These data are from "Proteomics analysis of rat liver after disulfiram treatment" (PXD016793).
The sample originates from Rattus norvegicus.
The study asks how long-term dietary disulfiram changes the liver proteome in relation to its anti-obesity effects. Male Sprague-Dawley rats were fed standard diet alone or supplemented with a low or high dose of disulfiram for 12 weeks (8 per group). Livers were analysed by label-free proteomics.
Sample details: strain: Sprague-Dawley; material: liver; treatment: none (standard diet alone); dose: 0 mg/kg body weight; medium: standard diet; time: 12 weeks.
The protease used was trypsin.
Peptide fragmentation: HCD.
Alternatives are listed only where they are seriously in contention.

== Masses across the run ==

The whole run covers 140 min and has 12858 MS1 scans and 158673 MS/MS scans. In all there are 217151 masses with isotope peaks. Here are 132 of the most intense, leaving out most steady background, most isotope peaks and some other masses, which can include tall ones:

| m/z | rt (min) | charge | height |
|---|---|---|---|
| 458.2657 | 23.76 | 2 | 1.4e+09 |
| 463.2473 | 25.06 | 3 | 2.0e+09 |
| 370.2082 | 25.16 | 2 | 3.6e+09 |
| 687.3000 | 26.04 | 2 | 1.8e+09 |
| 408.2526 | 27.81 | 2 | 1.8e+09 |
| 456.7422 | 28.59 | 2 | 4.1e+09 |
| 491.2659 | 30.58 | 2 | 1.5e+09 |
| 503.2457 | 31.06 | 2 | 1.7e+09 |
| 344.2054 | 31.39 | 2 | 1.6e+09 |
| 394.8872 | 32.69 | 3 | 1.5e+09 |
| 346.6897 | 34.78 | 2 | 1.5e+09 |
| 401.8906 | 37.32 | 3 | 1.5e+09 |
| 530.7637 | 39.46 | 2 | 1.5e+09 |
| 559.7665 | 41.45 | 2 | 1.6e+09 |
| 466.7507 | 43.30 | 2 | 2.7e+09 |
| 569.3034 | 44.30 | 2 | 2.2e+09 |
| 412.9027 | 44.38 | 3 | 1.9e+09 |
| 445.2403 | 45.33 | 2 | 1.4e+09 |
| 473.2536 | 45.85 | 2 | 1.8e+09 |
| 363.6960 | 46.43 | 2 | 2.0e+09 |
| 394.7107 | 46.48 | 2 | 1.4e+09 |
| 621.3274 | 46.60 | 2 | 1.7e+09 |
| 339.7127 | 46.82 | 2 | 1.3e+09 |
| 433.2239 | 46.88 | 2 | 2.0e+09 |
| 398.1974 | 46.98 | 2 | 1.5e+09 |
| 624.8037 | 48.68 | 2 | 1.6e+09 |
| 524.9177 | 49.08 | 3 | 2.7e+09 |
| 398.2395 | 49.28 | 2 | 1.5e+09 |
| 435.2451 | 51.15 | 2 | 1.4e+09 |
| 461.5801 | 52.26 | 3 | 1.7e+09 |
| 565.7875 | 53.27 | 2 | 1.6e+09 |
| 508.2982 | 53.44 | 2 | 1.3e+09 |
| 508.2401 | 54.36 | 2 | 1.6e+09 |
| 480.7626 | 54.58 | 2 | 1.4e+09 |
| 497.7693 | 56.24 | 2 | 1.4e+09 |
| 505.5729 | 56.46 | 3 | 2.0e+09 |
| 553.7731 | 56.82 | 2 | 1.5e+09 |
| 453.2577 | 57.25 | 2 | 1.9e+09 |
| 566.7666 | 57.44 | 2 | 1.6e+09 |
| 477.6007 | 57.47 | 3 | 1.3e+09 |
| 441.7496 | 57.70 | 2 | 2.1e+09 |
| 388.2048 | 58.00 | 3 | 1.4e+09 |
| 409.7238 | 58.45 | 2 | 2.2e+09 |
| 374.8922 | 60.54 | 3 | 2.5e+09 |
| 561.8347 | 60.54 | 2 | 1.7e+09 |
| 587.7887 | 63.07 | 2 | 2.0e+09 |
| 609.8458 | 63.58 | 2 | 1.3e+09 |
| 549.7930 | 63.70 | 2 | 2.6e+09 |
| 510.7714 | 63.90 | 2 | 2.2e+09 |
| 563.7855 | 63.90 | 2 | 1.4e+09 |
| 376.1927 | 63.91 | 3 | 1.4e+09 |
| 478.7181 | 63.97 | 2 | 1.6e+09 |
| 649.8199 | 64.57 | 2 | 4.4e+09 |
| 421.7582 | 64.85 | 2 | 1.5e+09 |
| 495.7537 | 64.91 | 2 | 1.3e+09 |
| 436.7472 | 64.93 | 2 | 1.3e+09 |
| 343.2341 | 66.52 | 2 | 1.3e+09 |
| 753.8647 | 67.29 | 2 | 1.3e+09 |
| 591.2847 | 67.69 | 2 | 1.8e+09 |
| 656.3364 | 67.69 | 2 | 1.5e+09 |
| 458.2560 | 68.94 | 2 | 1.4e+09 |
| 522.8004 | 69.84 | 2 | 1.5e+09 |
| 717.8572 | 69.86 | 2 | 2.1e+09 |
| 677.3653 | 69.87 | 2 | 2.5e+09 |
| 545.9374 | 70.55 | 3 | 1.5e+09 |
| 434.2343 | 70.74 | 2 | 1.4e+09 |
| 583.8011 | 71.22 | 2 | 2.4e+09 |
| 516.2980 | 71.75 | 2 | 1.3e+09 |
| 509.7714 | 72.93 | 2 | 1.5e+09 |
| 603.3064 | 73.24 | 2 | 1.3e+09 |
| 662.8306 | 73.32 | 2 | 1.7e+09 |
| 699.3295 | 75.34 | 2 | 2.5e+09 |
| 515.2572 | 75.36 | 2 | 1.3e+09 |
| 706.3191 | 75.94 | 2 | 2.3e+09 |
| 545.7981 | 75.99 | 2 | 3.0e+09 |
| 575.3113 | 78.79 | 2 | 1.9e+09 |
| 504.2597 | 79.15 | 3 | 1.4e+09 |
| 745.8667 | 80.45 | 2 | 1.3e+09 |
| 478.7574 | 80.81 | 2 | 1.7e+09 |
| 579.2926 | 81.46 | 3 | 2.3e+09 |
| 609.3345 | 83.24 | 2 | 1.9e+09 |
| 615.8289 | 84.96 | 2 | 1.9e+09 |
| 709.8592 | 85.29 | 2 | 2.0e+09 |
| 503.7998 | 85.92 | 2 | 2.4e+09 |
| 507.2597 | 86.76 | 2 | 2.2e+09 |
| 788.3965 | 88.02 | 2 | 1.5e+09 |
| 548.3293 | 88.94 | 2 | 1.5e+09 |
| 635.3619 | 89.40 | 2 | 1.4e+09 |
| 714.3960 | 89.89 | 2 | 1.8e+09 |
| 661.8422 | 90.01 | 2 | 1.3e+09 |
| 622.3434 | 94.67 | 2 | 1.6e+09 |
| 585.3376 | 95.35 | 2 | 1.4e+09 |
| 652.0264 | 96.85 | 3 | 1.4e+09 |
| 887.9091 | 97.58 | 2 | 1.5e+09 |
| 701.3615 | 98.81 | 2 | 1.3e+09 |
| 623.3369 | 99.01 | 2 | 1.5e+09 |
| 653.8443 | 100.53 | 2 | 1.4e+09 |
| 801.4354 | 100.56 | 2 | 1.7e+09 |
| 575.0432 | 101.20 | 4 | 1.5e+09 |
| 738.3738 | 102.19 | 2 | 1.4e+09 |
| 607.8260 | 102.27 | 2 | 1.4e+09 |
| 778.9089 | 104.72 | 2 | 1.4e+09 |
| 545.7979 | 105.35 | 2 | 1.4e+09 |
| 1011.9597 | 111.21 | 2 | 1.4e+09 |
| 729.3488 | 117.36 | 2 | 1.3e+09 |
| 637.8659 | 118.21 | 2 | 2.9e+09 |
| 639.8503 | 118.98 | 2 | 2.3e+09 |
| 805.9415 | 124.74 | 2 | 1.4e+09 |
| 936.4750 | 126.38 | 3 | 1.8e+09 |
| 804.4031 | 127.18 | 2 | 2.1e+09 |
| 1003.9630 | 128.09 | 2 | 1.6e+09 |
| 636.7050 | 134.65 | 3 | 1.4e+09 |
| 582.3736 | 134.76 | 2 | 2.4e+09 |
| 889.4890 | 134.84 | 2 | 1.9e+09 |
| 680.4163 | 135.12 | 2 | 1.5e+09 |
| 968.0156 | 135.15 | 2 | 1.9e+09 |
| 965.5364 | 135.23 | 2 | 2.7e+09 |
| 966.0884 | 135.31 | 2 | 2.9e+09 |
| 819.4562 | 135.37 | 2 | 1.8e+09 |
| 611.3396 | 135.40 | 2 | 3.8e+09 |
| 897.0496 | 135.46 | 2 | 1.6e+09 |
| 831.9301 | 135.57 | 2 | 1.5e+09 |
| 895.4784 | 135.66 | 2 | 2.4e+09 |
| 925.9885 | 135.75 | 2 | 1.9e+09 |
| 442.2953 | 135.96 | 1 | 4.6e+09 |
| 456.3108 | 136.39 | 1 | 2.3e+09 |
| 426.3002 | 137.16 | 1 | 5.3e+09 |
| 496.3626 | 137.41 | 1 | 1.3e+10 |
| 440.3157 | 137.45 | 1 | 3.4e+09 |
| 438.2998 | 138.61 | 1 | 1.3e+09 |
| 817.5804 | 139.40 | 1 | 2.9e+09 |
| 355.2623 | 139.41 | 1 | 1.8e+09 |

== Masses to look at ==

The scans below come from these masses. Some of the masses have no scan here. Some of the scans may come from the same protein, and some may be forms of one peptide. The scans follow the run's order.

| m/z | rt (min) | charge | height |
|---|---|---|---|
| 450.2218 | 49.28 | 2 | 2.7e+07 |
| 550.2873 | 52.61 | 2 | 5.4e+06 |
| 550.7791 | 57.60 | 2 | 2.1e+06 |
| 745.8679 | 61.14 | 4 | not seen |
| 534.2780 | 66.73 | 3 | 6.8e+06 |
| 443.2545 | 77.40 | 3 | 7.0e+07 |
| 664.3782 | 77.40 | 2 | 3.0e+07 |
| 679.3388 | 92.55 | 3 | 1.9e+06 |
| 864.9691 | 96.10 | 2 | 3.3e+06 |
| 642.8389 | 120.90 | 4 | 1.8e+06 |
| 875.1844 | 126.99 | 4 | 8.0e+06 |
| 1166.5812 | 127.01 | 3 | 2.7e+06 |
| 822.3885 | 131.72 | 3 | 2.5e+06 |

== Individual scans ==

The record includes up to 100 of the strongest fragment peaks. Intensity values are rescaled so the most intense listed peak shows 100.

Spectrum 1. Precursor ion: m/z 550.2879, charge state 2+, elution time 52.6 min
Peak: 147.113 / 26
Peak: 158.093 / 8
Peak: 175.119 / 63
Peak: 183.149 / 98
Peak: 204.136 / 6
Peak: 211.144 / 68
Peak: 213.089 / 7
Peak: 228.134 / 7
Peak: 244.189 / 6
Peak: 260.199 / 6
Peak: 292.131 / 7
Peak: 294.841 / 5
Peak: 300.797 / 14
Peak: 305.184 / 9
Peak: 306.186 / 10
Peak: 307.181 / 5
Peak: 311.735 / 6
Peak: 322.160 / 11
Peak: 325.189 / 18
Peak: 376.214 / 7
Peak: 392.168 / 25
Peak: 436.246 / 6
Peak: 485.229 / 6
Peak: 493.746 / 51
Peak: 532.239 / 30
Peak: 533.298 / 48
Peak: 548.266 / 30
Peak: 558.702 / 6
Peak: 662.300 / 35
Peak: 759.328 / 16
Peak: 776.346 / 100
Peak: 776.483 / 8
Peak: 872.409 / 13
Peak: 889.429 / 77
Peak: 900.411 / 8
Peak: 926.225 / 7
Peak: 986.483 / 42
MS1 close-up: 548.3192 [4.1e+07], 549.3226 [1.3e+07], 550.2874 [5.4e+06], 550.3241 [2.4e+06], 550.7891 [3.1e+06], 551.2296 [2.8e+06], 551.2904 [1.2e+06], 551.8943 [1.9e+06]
Explained peaks:
175.119,y1 +R
392.168,y3 +GC[Carbamidomethyl]
548.266,y5 +GV
662.300,y6 +N
776.346,y7 +N
889.429,y8 +L
986.483,y9 +P
493.746,y9^2+
211.144,b2 +IP
158.093,y1-NH3
872.409,y8-NH3
485.229,y9-NH3^2+
183.149,a2
228.134,internal LN
325.189,internal PLN
Putative IDs:
  IPLNNGVGC[Carbamidomethyl]R (99%)
Protein: Endoplasmic reticulum-Golgi intermediate compartment protein (Ergic1, A0ABK0LBR7)

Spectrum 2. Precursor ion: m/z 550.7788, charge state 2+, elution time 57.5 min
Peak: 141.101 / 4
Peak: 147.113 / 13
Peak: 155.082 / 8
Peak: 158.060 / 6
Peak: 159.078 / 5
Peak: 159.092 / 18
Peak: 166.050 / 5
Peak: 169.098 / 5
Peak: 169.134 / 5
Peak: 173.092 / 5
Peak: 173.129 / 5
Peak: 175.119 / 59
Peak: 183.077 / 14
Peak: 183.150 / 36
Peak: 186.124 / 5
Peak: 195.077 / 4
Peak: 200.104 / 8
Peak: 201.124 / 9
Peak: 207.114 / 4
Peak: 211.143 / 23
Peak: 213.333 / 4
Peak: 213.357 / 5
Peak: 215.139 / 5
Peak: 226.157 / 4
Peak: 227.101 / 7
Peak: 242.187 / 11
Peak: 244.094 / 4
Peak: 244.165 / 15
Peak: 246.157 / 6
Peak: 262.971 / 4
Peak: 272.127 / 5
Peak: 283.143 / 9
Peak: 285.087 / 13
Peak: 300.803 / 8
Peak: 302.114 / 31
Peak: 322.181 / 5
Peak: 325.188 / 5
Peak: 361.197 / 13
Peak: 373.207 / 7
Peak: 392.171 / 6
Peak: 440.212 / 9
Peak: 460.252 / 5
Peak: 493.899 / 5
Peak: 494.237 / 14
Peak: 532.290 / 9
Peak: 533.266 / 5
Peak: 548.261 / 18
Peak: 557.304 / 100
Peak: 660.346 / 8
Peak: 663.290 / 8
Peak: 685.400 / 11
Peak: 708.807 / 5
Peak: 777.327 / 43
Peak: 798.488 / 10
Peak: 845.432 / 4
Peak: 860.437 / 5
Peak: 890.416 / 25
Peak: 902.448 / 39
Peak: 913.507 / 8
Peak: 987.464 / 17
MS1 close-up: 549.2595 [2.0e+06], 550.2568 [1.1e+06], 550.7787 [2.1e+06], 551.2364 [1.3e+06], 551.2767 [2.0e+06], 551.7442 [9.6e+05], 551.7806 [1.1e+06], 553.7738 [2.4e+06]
Against scan 1, this peptide measures about 0.98 Da heavier. Recurring here: scan 1's b2, y1, y3 and y5. Shifted by that mass, divided by the ion's charge: that scan's y6 to 663.290, y7 to 777.327, y8 to 890.416, y9 to 987.464, y9^2+ to 494.237.
Explained peaks:
175.119,y1 +R
392.171,y3 +GC[Carbamidomethyl]
548.261,y5 +GV
663.290,y6 +N[Deamidated]
777.327,y7 +N
890.416,y8 +L
987.464,y9 +P
494.237,y9^2+
211.143,b2 +IP
183.150,a2
325.188,internal PLN
440.212,internal PLNN[Deamidated]
Putative IDs:
  IPLNN[Deamidated]GVGC[Carbamidomethyl]R (98%)
Protein: Endoplasmic reticulum-Golgi intermediate compartment protein (Ergic1, A0ABK0LBR7)

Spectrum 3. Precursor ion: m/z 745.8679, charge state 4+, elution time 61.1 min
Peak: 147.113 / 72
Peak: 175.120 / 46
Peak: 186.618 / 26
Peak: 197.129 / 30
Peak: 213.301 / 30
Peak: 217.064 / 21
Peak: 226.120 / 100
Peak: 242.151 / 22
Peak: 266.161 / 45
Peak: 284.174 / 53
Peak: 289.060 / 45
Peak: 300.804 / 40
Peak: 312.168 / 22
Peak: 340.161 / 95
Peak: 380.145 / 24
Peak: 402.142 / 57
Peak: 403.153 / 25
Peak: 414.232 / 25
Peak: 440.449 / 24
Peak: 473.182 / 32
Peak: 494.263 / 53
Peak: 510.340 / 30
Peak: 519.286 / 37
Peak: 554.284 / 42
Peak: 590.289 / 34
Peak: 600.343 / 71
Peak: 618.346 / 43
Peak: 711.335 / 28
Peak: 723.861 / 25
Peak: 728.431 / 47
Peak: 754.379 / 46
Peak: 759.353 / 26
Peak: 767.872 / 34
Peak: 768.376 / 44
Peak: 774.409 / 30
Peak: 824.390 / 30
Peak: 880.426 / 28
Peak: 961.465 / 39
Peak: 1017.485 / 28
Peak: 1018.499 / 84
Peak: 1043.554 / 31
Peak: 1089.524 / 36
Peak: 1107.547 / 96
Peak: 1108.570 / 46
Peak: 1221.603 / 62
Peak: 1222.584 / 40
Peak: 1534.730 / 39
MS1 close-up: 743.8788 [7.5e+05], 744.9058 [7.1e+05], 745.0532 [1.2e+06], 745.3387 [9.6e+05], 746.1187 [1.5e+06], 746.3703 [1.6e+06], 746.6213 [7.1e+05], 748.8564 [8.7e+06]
Explained peaks:
147.113,y1 +K
284.174,y2 +H
510.340,y4 +II
1107.547,y9
554.284,y9^2+
1221.603,y10 +N
723.861,y12^2+ +PQ
197.129,b2 +VP
1534.730,b15
767.872,b15^2+
880.426,b17^2+ +PQ
266.161,y2-H2O
759.353,b15-NH3^2+
340.161,internal PQN
768.376,b15^2+ isotope
Putative IDs:
  VPGNFHVSTHSATAQPQNPDM[Oxidation]THIIHK (90%)
Protein: Endoplasmic reticulum-Golgi intermediate compartment protein (Ergic1, A0ABK0LBR7)

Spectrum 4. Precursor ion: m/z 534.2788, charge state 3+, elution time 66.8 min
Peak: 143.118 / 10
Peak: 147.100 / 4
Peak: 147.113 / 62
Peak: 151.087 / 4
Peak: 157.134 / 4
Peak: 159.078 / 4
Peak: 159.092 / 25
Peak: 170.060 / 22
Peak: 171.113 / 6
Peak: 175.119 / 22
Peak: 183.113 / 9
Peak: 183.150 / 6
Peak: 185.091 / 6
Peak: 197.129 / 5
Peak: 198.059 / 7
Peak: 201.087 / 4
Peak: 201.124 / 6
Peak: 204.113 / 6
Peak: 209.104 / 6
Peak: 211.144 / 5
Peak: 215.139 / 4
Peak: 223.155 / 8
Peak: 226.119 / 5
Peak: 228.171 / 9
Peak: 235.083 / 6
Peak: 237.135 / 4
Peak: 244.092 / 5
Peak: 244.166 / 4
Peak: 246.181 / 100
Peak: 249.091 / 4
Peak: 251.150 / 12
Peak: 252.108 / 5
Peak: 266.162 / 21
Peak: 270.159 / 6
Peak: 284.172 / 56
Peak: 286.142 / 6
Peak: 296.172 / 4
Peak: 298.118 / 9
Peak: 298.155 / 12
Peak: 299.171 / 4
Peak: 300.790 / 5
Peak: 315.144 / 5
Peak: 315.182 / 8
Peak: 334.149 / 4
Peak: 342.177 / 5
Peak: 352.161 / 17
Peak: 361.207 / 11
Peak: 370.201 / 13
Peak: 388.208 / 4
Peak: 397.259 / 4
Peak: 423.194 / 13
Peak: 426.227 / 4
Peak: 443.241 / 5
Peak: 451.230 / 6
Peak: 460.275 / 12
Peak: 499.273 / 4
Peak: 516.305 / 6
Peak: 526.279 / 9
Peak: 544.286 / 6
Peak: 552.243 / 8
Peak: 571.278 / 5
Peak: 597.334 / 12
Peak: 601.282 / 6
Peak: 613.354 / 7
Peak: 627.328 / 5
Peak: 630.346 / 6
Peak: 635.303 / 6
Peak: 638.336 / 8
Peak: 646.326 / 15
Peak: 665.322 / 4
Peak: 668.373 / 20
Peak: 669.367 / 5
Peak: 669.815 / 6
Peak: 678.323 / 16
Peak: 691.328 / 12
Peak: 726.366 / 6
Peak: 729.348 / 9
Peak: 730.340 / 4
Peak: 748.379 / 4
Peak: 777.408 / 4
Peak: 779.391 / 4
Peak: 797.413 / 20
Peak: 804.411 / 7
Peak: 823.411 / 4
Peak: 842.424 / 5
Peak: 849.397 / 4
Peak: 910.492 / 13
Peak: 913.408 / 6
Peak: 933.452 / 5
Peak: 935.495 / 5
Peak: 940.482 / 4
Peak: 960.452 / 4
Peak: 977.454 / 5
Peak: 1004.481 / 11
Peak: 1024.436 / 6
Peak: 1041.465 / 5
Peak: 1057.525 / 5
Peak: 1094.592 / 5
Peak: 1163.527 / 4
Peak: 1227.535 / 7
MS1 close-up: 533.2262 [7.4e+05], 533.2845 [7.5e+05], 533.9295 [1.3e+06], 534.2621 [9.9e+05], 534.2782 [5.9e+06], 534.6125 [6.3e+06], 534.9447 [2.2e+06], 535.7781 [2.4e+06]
Explained peaks:
147.113,y1 +K
246.181,y2 +V
361.207,y3 +D
460.275,y4 +V
597.334,y5 +H
299.171,y5^2+
668.373,y6 +A
797.413,y7 +E
910.492,y8 +I
1057.525,y9 +M[Oxidation]
315.182,b2 +KW
443.241,b3 +Q
544.286,b4 +T
691.328,b5 +M[Oxidation]
804.411,b6 +I
933.452,b7 +E
1004.481,b8 +A
571.278,b9^2+ +H
678.323,b11^2+ +VD
228.171,y2-H2O
635.303,y11-NH3^2+
298.155,b2-NH3
526.279,b4-H2O
627.328,b5-CH4SO
940.482,b8-CH4SO
669.815,b11-NH3^2+
201.087,internal EA
209.104,internal AH
237.135,internal HV
249.091,internal TM[Oxidation]
315.144,internal WQ
352.161,internal HVD
451.230,internal IEAH
159.092,imm. W
Putative IDs:
  KWQTM[Oxidation]IEAHVDVK (99%)
Protein: Small ribosomal subunit protein eS1 (Rps3a, P49242)

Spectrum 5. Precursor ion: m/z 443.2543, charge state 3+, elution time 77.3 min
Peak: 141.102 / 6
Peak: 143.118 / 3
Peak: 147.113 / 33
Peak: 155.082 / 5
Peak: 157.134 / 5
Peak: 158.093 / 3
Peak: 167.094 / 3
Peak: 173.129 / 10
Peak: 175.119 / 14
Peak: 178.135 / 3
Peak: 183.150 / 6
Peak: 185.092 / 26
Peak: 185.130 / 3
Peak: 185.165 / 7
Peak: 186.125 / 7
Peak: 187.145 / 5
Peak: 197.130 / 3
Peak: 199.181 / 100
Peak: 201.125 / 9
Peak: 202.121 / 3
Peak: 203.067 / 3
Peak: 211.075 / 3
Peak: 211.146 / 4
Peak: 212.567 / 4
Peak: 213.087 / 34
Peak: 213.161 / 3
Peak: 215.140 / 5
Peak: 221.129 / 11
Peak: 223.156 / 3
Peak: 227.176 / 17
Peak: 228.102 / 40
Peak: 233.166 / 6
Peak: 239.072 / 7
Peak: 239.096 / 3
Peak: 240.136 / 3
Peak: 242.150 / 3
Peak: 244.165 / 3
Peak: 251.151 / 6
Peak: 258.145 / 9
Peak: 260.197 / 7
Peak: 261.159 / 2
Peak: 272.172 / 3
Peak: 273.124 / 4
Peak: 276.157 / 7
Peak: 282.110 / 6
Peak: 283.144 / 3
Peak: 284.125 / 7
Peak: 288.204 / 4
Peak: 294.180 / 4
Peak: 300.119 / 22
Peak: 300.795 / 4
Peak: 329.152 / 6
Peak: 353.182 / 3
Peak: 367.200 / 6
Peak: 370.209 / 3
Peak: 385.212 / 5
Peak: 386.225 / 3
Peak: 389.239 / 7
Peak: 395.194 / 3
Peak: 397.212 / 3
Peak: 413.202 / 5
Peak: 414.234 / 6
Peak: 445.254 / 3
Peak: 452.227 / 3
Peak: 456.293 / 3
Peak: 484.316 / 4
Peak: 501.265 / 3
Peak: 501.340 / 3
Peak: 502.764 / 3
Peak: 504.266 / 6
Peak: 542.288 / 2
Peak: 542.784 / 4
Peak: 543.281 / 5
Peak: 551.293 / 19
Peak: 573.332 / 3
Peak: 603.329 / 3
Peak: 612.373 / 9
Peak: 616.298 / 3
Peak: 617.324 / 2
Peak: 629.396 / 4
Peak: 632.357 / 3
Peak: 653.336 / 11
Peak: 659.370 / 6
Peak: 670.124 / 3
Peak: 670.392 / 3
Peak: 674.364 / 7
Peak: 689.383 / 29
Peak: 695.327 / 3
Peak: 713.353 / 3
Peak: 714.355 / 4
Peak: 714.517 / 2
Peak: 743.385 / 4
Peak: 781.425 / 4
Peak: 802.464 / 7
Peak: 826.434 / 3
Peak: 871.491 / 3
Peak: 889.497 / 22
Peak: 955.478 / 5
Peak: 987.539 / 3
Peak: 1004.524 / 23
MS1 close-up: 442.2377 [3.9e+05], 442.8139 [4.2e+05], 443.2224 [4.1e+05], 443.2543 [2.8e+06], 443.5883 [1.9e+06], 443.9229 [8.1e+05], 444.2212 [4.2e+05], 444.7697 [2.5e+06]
Explained peaks:
147.113,y1 +K
276.157,y2 +E
389.239,y3 +I
504.266,y4 +D
632.357,y5 +K
689.383,y6 +G
802.464,y7 +I
889.497,y8 +S
445.254,y8^2+
1004.524,y9 +D
502.764,y9^2+
551.293,y10^2+ +P
227.176,b2 +LI
258.145,y2-H2O
871.491,y8-H2O
542.288,y10-H2O^2+
542.784,y10-NH3^2+
199.181,a2
282.110,internal PDS-H2O
300.119,internal PDS
413.202,internal IPDS
414.234,internal IGKD
543.281,y10-NH3^2+ isotope
Putative IDs:
  LIPDSIGKDIEK (99%)
Protein: Small ribosomal subunit protein eS1 (Rps3a, P49242)

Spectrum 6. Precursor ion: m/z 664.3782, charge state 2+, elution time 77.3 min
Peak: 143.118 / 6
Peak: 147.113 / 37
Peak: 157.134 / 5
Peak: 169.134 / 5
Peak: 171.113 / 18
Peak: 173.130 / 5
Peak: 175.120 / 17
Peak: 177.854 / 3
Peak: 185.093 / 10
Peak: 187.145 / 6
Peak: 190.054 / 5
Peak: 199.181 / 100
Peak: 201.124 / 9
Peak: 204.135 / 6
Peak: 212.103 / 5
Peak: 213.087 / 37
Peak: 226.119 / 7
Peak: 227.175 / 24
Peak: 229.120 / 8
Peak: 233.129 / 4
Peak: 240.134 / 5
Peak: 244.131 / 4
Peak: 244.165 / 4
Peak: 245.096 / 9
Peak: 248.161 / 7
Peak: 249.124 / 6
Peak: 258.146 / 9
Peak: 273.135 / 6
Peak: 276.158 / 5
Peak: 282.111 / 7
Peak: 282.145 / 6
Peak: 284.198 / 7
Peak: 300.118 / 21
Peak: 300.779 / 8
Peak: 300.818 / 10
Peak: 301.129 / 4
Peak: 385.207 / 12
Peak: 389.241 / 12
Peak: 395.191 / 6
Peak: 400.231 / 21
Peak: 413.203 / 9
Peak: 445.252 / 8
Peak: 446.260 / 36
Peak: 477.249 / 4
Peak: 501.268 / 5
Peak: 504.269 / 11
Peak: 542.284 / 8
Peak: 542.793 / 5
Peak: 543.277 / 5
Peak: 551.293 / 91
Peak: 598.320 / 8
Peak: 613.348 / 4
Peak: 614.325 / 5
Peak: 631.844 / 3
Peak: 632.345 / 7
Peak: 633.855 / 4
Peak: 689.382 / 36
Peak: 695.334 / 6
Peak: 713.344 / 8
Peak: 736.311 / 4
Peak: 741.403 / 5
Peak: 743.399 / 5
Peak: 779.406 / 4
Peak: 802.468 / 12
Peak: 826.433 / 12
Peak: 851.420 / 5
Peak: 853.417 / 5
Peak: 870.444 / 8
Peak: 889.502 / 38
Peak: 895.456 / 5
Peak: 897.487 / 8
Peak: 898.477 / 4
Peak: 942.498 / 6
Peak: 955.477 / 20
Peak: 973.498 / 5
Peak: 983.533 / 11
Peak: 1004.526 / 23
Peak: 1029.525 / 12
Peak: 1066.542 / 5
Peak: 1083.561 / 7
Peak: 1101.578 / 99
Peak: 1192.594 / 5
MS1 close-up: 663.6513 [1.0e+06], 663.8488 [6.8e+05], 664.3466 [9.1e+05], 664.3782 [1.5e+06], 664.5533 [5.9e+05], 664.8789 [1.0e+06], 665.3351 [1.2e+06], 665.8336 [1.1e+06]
Same neutral mass as scan 5, in a different charge state and at about the same time. Shared peaks include that scan's y3, y4, y6, y7, y8, y8^2+, y9 and y10^2+.
Explained peaks:
147.113,y1 +K
276.158,y2 +E
389.241,y3 +I
504.269,y4 +D
689.382,y6 +GK
802.468,y7 +I
889.502,y8 +S
445.252,y8^2+
1004.526,y9 +D
1101.578,y10 +P
551.293,y10^2+
227.175,b2 +LI
258.146,y2-H2O
1083.561,y10-H2O
542.284,y10-H2O^2+
199.181,a2
143.118,internal IG-CO
171.113,internal IG
173.130,internal SI-CO
185.093,internal PD-CO
201.124,internal SI
213.087,internal PD
229.120,internal DI
244.131,internal KD
282.111,internal PDS-H2O
300.118,internal PDS
413.203,internal IPDS
598.320,internal PDSIGK
Putative IDs:
  LIPDSIGKDIEK (99%)
Protein: Small ribosomal subunit protein eS1 (Rps3a, P49242)

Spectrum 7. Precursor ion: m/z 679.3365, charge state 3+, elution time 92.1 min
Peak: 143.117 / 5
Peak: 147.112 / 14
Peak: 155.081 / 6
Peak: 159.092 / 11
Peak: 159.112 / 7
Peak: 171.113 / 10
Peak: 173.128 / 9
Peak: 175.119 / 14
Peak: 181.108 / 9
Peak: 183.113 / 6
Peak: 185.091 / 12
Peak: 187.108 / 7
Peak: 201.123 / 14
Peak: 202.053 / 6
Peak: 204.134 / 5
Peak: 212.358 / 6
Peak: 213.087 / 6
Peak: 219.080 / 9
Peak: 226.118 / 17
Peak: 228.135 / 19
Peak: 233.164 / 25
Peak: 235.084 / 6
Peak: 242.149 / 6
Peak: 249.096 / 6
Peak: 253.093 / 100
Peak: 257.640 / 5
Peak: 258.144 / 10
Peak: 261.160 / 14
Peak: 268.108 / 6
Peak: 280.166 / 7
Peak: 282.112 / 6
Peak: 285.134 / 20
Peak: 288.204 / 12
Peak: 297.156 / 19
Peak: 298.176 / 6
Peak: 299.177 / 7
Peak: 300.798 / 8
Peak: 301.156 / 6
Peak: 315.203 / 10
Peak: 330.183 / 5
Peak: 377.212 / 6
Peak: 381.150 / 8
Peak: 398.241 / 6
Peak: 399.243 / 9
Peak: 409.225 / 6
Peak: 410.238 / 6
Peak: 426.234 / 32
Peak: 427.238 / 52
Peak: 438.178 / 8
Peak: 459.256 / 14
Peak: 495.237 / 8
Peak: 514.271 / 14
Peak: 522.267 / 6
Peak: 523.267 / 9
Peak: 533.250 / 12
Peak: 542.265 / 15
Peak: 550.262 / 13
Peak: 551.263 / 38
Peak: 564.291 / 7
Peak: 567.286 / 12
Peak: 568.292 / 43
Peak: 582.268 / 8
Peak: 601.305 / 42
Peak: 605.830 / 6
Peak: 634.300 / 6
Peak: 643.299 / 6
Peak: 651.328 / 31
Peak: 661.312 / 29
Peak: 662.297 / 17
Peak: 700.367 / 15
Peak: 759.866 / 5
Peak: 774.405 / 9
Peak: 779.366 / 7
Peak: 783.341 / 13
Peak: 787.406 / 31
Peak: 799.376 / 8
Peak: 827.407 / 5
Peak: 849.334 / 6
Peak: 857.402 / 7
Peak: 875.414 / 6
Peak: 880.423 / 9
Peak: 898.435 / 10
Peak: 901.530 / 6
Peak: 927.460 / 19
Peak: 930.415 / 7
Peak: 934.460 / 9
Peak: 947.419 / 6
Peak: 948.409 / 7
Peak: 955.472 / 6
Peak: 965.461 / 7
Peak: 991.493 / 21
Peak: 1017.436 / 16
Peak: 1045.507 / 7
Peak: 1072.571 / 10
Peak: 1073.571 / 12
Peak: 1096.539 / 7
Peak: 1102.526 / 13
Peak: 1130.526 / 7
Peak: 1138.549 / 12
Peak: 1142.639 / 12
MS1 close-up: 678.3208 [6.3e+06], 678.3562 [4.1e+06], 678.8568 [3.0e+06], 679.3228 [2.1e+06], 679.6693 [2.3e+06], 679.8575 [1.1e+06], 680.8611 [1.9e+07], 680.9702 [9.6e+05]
Explained peaks:
175.119,y1 +R
377.212,y3 +TT
514.271,y4 +H
257.640,y4^2+
601.305,y5 +S
301.156,y5^2+
700.367,y6 +V
787.406,y7 +S
934.460,y8 +F
991.493,y9 +G
1138.549,y10 +F
759.866,y14^2+
261.160,b2 +LF
799.376,b7
898.435,b8 +V
1045.507,b9 +F
523.267,b9^2+
1102.526,b10 +G
880.423,b8-H2O
233.164,a2
Putative IDs:
  LFQEHGSVFGFSVSHTTR (99%)
Protein: Guanylate kinase (Guk1, A6HEY0)

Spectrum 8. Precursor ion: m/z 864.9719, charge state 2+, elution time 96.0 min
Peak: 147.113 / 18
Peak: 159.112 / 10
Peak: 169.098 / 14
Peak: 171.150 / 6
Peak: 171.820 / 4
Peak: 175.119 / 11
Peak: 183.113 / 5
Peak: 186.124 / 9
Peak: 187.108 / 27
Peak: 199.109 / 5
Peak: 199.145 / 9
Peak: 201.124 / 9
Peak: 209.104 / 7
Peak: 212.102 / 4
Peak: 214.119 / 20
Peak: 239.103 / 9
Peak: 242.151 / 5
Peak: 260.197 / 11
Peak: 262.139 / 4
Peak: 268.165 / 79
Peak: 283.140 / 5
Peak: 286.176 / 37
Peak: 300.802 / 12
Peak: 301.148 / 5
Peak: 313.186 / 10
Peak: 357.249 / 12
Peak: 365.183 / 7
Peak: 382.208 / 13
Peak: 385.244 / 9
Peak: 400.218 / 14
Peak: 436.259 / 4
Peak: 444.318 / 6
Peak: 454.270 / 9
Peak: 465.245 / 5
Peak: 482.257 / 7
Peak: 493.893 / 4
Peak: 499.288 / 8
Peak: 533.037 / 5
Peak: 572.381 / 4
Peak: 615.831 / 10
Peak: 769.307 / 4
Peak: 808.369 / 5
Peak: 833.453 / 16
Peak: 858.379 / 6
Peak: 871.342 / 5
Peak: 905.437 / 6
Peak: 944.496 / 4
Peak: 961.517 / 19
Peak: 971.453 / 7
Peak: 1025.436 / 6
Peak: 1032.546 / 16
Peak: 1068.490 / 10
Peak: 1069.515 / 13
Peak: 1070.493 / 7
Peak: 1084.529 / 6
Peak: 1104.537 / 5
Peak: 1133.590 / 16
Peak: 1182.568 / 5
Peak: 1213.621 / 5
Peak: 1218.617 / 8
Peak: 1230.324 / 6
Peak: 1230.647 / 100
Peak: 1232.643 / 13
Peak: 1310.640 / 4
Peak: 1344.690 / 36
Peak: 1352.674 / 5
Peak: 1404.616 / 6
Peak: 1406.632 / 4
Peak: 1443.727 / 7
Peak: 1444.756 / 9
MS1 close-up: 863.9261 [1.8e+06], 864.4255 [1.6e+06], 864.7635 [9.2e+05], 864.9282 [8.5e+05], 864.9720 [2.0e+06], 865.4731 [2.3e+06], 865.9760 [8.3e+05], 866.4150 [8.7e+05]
Explained peaks:
147.113,y1 +K
260.197,y2 +L
444.318,y4 +AL
572.381,y5 +Q
833.453,y7 +C[Carbamidomethyl]T
961.517,y8 +Q
1032.546,y9 +A
1133.590,y10 +T
1230.647,y11 +P
615.831,y11^2+
1344.690,y12 +N
187.108,b2 +VS
286.176,b3 +V
385.244,b4 +V
499.288,b5 +N
944.496,y8-NH3
1213.621,y11-NH3
169.098,b2-H2O
268.165,b3-H2O
482.257,b5-NH3
159.112,a2
357.249,a4
171.150,internal VV-CO
186.124,internal VN-CO
199.109,internal PT
199.145,internal VV
212.102,internal NP
214.119,internal VN
283.140,internal TAQ-H2O
301.148,internal TAQ
313.186,internal VVN
400.218,internal SVVN
Putative IDs:
  VSVVNPTAQC[Carbamidomethyl]TQALLK (99%)
Protein: Glypican 4 (Gpc4, Q642B0)

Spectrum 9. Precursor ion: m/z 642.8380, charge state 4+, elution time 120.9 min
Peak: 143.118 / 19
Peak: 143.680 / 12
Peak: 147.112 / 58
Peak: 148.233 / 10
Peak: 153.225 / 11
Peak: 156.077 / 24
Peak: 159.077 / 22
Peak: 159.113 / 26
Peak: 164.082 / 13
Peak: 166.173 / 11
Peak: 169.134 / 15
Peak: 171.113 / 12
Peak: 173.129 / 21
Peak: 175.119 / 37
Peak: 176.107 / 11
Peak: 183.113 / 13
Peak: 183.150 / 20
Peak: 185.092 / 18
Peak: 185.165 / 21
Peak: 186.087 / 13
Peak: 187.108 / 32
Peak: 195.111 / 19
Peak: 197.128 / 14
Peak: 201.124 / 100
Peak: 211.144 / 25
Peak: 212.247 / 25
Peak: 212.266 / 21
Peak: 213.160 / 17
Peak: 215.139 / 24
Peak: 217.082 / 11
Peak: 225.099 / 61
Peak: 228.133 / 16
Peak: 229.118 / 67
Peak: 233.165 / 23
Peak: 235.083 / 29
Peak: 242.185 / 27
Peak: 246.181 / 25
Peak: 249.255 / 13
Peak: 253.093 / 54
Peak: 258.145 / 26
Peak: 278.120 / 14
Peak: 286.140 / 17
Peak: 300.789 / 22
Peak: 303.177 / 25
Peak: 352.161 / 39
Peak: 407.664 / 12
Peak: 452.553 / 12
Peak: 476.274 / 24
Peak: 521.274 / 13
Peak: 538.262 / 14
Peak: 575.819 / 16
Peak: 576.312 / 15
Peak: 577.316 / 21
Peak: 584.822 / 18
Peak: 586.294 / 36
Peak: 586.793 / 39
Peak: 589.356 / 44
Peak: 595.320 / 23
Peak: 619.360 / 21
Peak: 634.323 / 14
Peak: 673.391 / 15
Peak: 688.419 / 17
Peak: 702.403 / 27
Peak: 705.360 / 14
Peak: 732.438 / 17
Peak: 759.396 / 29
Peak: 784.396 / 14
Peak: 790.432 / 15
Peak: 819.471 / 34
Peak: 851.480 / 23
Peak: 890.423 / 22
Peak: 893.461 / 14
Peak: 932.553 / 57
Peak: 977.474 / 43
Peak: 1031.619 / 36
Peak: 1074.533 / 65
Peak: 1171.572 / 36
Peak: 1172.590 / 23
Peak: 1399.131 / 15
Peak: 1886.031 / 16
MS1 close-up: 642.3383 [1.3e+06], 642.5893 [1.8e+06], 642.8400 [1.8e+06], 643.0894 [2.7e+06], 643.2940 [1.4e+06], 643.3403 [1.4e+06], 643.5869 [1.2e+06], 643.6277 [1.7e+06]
Explained peaks:
175.119,y1 +R
303.177,y2 +Q
759.396,y6
890.423,y7 +M
977.474,y8 +S
1074.533,y9 +P
1171.572,y10 +P
586.294,y10^2+
595.320,b5
584.822,b10^2+
577.316,b5-H2O
575.819,b10-H2O^2+
576.312,b10-NH3^2+
586.793,y10^2+ isotope
Putative IDs:
  KTDLHPIYISVQPPSMDVLEQR isolated at M+2 (75%)
  KTDLHPIYISVQ[Deamidated]PPSMDVLEQR isolated at M+1 (10%)
Protein: Guanylate kinase (Guk1, A6HEY0)

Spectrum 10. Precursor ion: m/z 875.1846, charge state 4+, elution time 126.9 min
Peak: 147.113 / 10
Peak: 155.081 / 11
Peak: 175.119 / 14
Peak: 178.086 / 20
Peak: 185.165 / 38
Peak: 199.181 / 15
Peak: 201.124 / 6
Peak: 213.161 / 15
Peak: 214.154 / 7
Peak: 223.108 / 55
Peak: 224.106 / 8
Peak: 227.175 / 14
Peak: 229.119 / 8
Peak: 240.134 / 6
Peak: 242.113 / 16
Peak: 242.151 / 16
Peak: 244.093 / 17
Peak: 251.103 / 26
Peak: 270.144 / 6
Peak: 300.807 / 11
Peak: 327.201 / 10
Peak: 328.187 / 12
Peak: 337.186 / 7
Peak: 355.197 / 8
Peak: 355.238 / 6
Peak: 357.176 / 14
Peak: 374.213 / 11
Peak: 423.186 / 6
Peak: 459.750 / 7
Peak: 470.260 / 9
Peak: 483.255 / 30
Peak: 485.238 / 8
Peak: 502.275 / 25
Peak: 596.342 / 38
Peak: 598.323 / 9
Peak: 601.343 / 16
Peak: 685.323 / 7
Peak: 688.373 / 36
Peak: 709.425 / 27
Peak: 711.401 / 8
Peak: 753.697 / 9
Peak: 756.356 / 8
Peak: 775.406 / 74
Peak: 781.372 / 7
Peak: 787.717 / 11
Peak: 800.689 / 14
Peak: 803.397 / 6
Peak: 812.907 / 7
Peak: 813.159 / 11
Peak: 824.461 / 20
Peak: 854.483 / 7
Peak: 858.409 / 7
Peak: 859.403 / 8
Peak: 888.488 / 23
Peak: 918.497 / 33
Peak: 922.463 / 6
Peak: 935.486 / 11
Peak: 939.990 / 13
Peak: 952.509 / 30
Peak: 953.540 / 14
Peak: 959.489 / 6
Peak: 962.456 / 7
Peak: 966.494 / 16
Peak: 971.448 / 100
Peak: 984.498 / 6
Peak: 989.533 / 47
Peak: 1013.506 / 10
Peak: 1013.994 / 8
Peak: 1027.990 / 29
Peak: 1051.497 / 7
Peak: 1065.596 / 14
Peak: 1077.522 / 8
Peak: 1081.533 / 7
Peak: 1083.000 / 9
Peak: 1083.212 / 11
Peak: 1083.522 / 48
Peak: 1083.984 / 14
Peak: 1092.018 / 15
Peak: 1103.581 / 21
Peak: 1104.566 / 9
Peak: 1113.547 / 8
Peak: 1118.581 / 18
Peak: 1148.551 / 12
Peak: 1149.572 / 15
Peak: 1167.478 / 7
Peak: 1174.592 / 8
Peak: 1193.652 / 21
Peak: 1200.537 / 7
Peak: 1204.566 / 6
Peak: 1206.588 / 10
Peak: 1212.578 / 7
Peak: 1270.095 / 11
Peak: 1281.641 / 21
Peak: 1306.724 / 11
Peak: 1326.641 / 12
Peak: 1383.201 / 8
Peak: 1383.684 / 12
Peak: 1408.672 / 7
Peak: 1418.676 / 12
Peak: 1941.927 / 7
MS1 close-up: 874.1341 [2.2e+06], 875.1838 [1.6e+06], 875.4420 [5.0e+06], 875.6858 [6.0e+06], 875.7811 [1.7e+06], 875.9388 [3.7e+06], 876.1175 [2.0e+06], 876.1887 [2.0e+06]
Explained peaks:
175.119,y1 +R
374.213,y3 +QA
502.275,y4 +Q
601.343,y5 +V
688.373,y6 +S
775.406,y7 +S
888.488,y8 +L
989.533,y9 +T
1118.581,y10 +E
1281.641,y11 +Y
858.409,y14^2+ +HC[Carbamidomethyl]H
971.448,y16^2+ +PE
1027.990,y17^2+ +L
1092.018,y18^2+ +Q
1148.551,y19^2+ +L
1212.578,y20^2+ +Q
1270.095,y21^2+ +D
1326.641,y22^2+ +L
1383.201,y23^2+ +I
922.463,y23^3+
1083.212,y28^3+
251.103,b2 +YS
962.456,y16-H2O^2+
1083.000,y18-H2O^2+
223.108,a2
155.081,internal PG
199.181,internal IL-CO
201.124,internal SL
214.154,internal LQ-CO
227.175,internal IL
229.119,internal LD
242.113,internal SPG
242.151,internal LQ
244.093,internal DQ
355.197,internal PGSL
357.176,internal LDQ
470.260,internal QILD
483.255,internal PGSLQ
485.238,internal DQLQ
596.342,internal PGSLQI
Putative IDs:
  YSPGSLQILDQLQLPEHC[Carbamidomethyl]HYETLSSVQQAR (99%)
Protein: Methylthioribose-1-phosphate isomerase (Mri1, Q5HZE4)

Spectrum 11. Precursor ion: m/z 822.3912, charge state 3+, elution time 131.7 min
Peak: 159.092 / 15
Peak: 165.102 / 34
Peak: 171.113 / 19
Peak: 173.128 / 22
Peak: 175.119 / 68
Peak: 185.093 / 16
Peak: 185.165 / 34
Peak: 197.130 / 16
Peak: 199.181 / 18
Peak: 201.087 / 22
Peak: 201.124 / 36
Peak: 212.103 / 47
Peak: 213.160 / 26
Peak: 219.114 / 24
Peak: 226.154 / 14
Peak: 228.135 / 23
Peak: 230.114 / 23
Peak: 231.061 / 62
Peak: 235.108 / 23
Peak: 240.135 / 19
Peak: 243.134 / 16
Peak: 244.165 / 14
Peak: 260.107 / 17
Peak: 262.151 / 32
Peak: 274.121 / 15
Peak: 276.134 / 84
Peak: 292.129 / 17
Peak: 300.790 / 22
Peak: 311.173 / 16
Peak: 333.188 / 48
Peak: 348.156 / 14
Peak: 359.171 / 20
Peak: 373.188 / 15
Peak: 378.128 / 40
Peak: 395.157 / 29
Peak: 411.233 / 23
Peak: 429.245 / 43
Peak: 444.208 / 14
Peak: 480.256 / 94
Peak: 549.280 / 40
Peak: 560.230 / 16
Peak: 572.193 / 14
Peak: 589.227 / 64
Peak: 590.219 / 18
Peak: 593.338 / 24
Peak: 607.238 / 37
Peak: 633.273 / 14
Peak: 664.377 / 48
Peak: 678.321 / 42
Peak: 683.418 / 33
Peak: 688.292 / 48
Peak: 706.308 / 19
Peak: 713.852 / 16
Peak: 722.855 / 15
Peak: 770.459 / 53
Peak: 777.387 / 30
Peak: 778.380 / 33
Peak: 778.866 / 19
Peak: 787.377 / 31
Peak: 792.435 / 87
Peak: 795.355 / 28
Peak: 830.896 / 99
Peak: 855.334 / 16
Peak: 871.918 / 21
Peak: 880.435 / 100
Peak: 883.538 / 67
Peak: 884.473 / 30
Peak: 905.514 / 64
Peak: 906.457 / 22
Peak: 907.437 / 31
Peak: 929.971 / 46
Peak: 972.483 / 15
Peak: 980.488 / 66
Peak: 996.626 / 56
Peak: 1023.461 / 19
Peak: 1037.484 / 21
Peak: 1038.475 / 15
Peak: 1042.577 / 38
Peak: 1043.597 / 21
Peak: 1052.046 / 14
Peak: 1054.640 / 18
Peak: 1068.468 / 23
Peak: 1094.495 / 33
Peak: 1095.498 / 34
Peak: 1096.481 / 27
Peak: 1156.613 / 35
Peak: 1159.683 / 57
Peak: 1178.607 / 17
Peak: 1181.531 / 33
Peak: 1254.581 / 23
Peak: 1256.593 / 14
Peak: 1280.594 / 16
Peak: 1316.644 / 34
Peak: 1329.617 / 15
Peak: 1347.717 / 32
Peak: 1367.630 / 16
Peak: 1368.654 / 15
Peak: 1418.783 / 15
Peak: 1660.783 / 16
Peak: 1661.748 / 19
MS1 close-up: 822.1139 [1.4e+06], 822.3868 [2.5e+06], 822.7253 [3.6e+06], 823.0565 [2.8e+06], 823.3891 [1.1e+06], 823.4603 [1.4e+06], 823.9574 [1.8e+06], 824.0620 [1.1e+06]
Explained peaks:
175.119,y1 +R
262.151,y2 +S
333.188,y3 +A
480.256,y4 +F
593.338,y5 +I
664.377,y6 +A
792.435,y7 +Q
905.514,y8 +L
1042.577,y9 +H
1156.613,y10 +N
1316.644,y11 +C[Carbamidomethyl]
722.855,y12^2+ +Q
787.377,y13^2+ +E
1660.783,y14 +S
830.896,y14^2+
880.435,y15^2+ +V
929.971,y16^2+ +V
980.488,y17^2+ +T
231.061,b2 +DD
378.128,b3 +F
607.238,b5 +QT
706.308,b6 +V
713.852,y12-H2O^2+
778.380,y13-H2O^2+
778.866,y13-NH3^2+
871.918,y15-NH3^2+
589.227,b5-H2O
688.292,b6-H2O
173.128,internal TV-CO
201.124,internal TV
212.103,internal QT-H2O
219.114,internal FA
230.114,internal QT
276.134,internal FQ
444.208,internal VSEQ
Putative IDs:
  DDFQTVVSEQC[Carbamidomethyl]NHLQAIFASR (99%)
Protein: Glypican 4 (Gpc4, Q642B0)
Apparently also in the isolation window: VIC[Carbamidomethyl]VEGDSAFGFSGMEVETIC[Carbamidomethyl]R [z=3] - b2 213.160, b3 373.188, y4 549.280, y5 678.321, y6 777.387, y9 1094.495, y10 1181.531

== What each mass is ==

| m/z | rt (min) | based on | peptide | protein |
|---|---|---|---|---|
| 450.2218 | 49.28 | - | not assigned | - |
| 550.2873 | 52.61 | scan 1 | IPLNNGVGC[Carbamidomethyl]R | Ergic1 |
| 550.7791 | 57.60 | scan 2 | IPLNN[Deamidated]GVGC[Carbamidomethyl]R | Ergic1 |
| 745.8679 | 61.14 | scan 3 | VPGNFHVSTHSATAQPQNPDM[Oxidation]THIIHK | Ergic1 |
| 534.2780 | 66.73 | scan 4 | KWQTM[Oxidation]IEAHVDVK | Rps3a |
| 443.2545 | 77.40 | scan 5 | LIPDSIGKDIEK | Rps3a |
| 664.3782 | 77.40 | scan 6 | LIPDSIGKDIEK | Rps3a |
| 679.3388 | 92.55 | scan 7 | LFQEHGSVFGFSVSHTTR | Guk1 |
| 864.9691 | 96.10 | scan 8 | VSVVNPTAQC[Carbamidomethyl]TQALLK | Gpc4 |
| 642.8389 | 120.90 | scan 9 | KTDLHPIYISVQPPSMDVLEQR isolated at M+2 (uncertain) | Guk1 |
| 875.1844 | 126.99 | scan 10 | YSPGSLQILDQLQLPEHC[Carbamidomethyl]HYETLSSVQQAR | Mri1 |
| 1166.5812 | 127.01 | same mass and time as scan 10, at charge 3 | YSPGSLQILDQLQLPEHC[Carbamidomethyl]HYETLSSVQQAR | Mri1 |
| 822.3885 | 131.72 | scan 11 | DDFQTVVSEQC[Carbamidomethyl]NHLQAIFASR | Gpc4 |

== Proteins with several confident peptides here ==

- Scans 1, 2 and 3: 2 peptides of Endoplasmic reticulum-Golgi intermediate compartment protein (Ergic1, A0ABK0LBR7). These scans cover residues 130-139 and 149-175 of its 313 residues.
- Scans 4, 5 and 6: 2 peptides of Small ribosomal subunit protein eS1 (Rps3a, P49242). These scans cover residues 116-128 and 188-199 of its 264 residues.
- Scans 7 and 9: 2 peptides of Guanylate kinase (Guk1, A6HEY0). These scans cover residues 45-62 and 133-154 of its 219 residues.
- Scans 8 and 11: 2 peptides of Glypican 4 (Gpc4, Q642B0). These scans cover residues 81-101 and 235-250 of its 557 residues.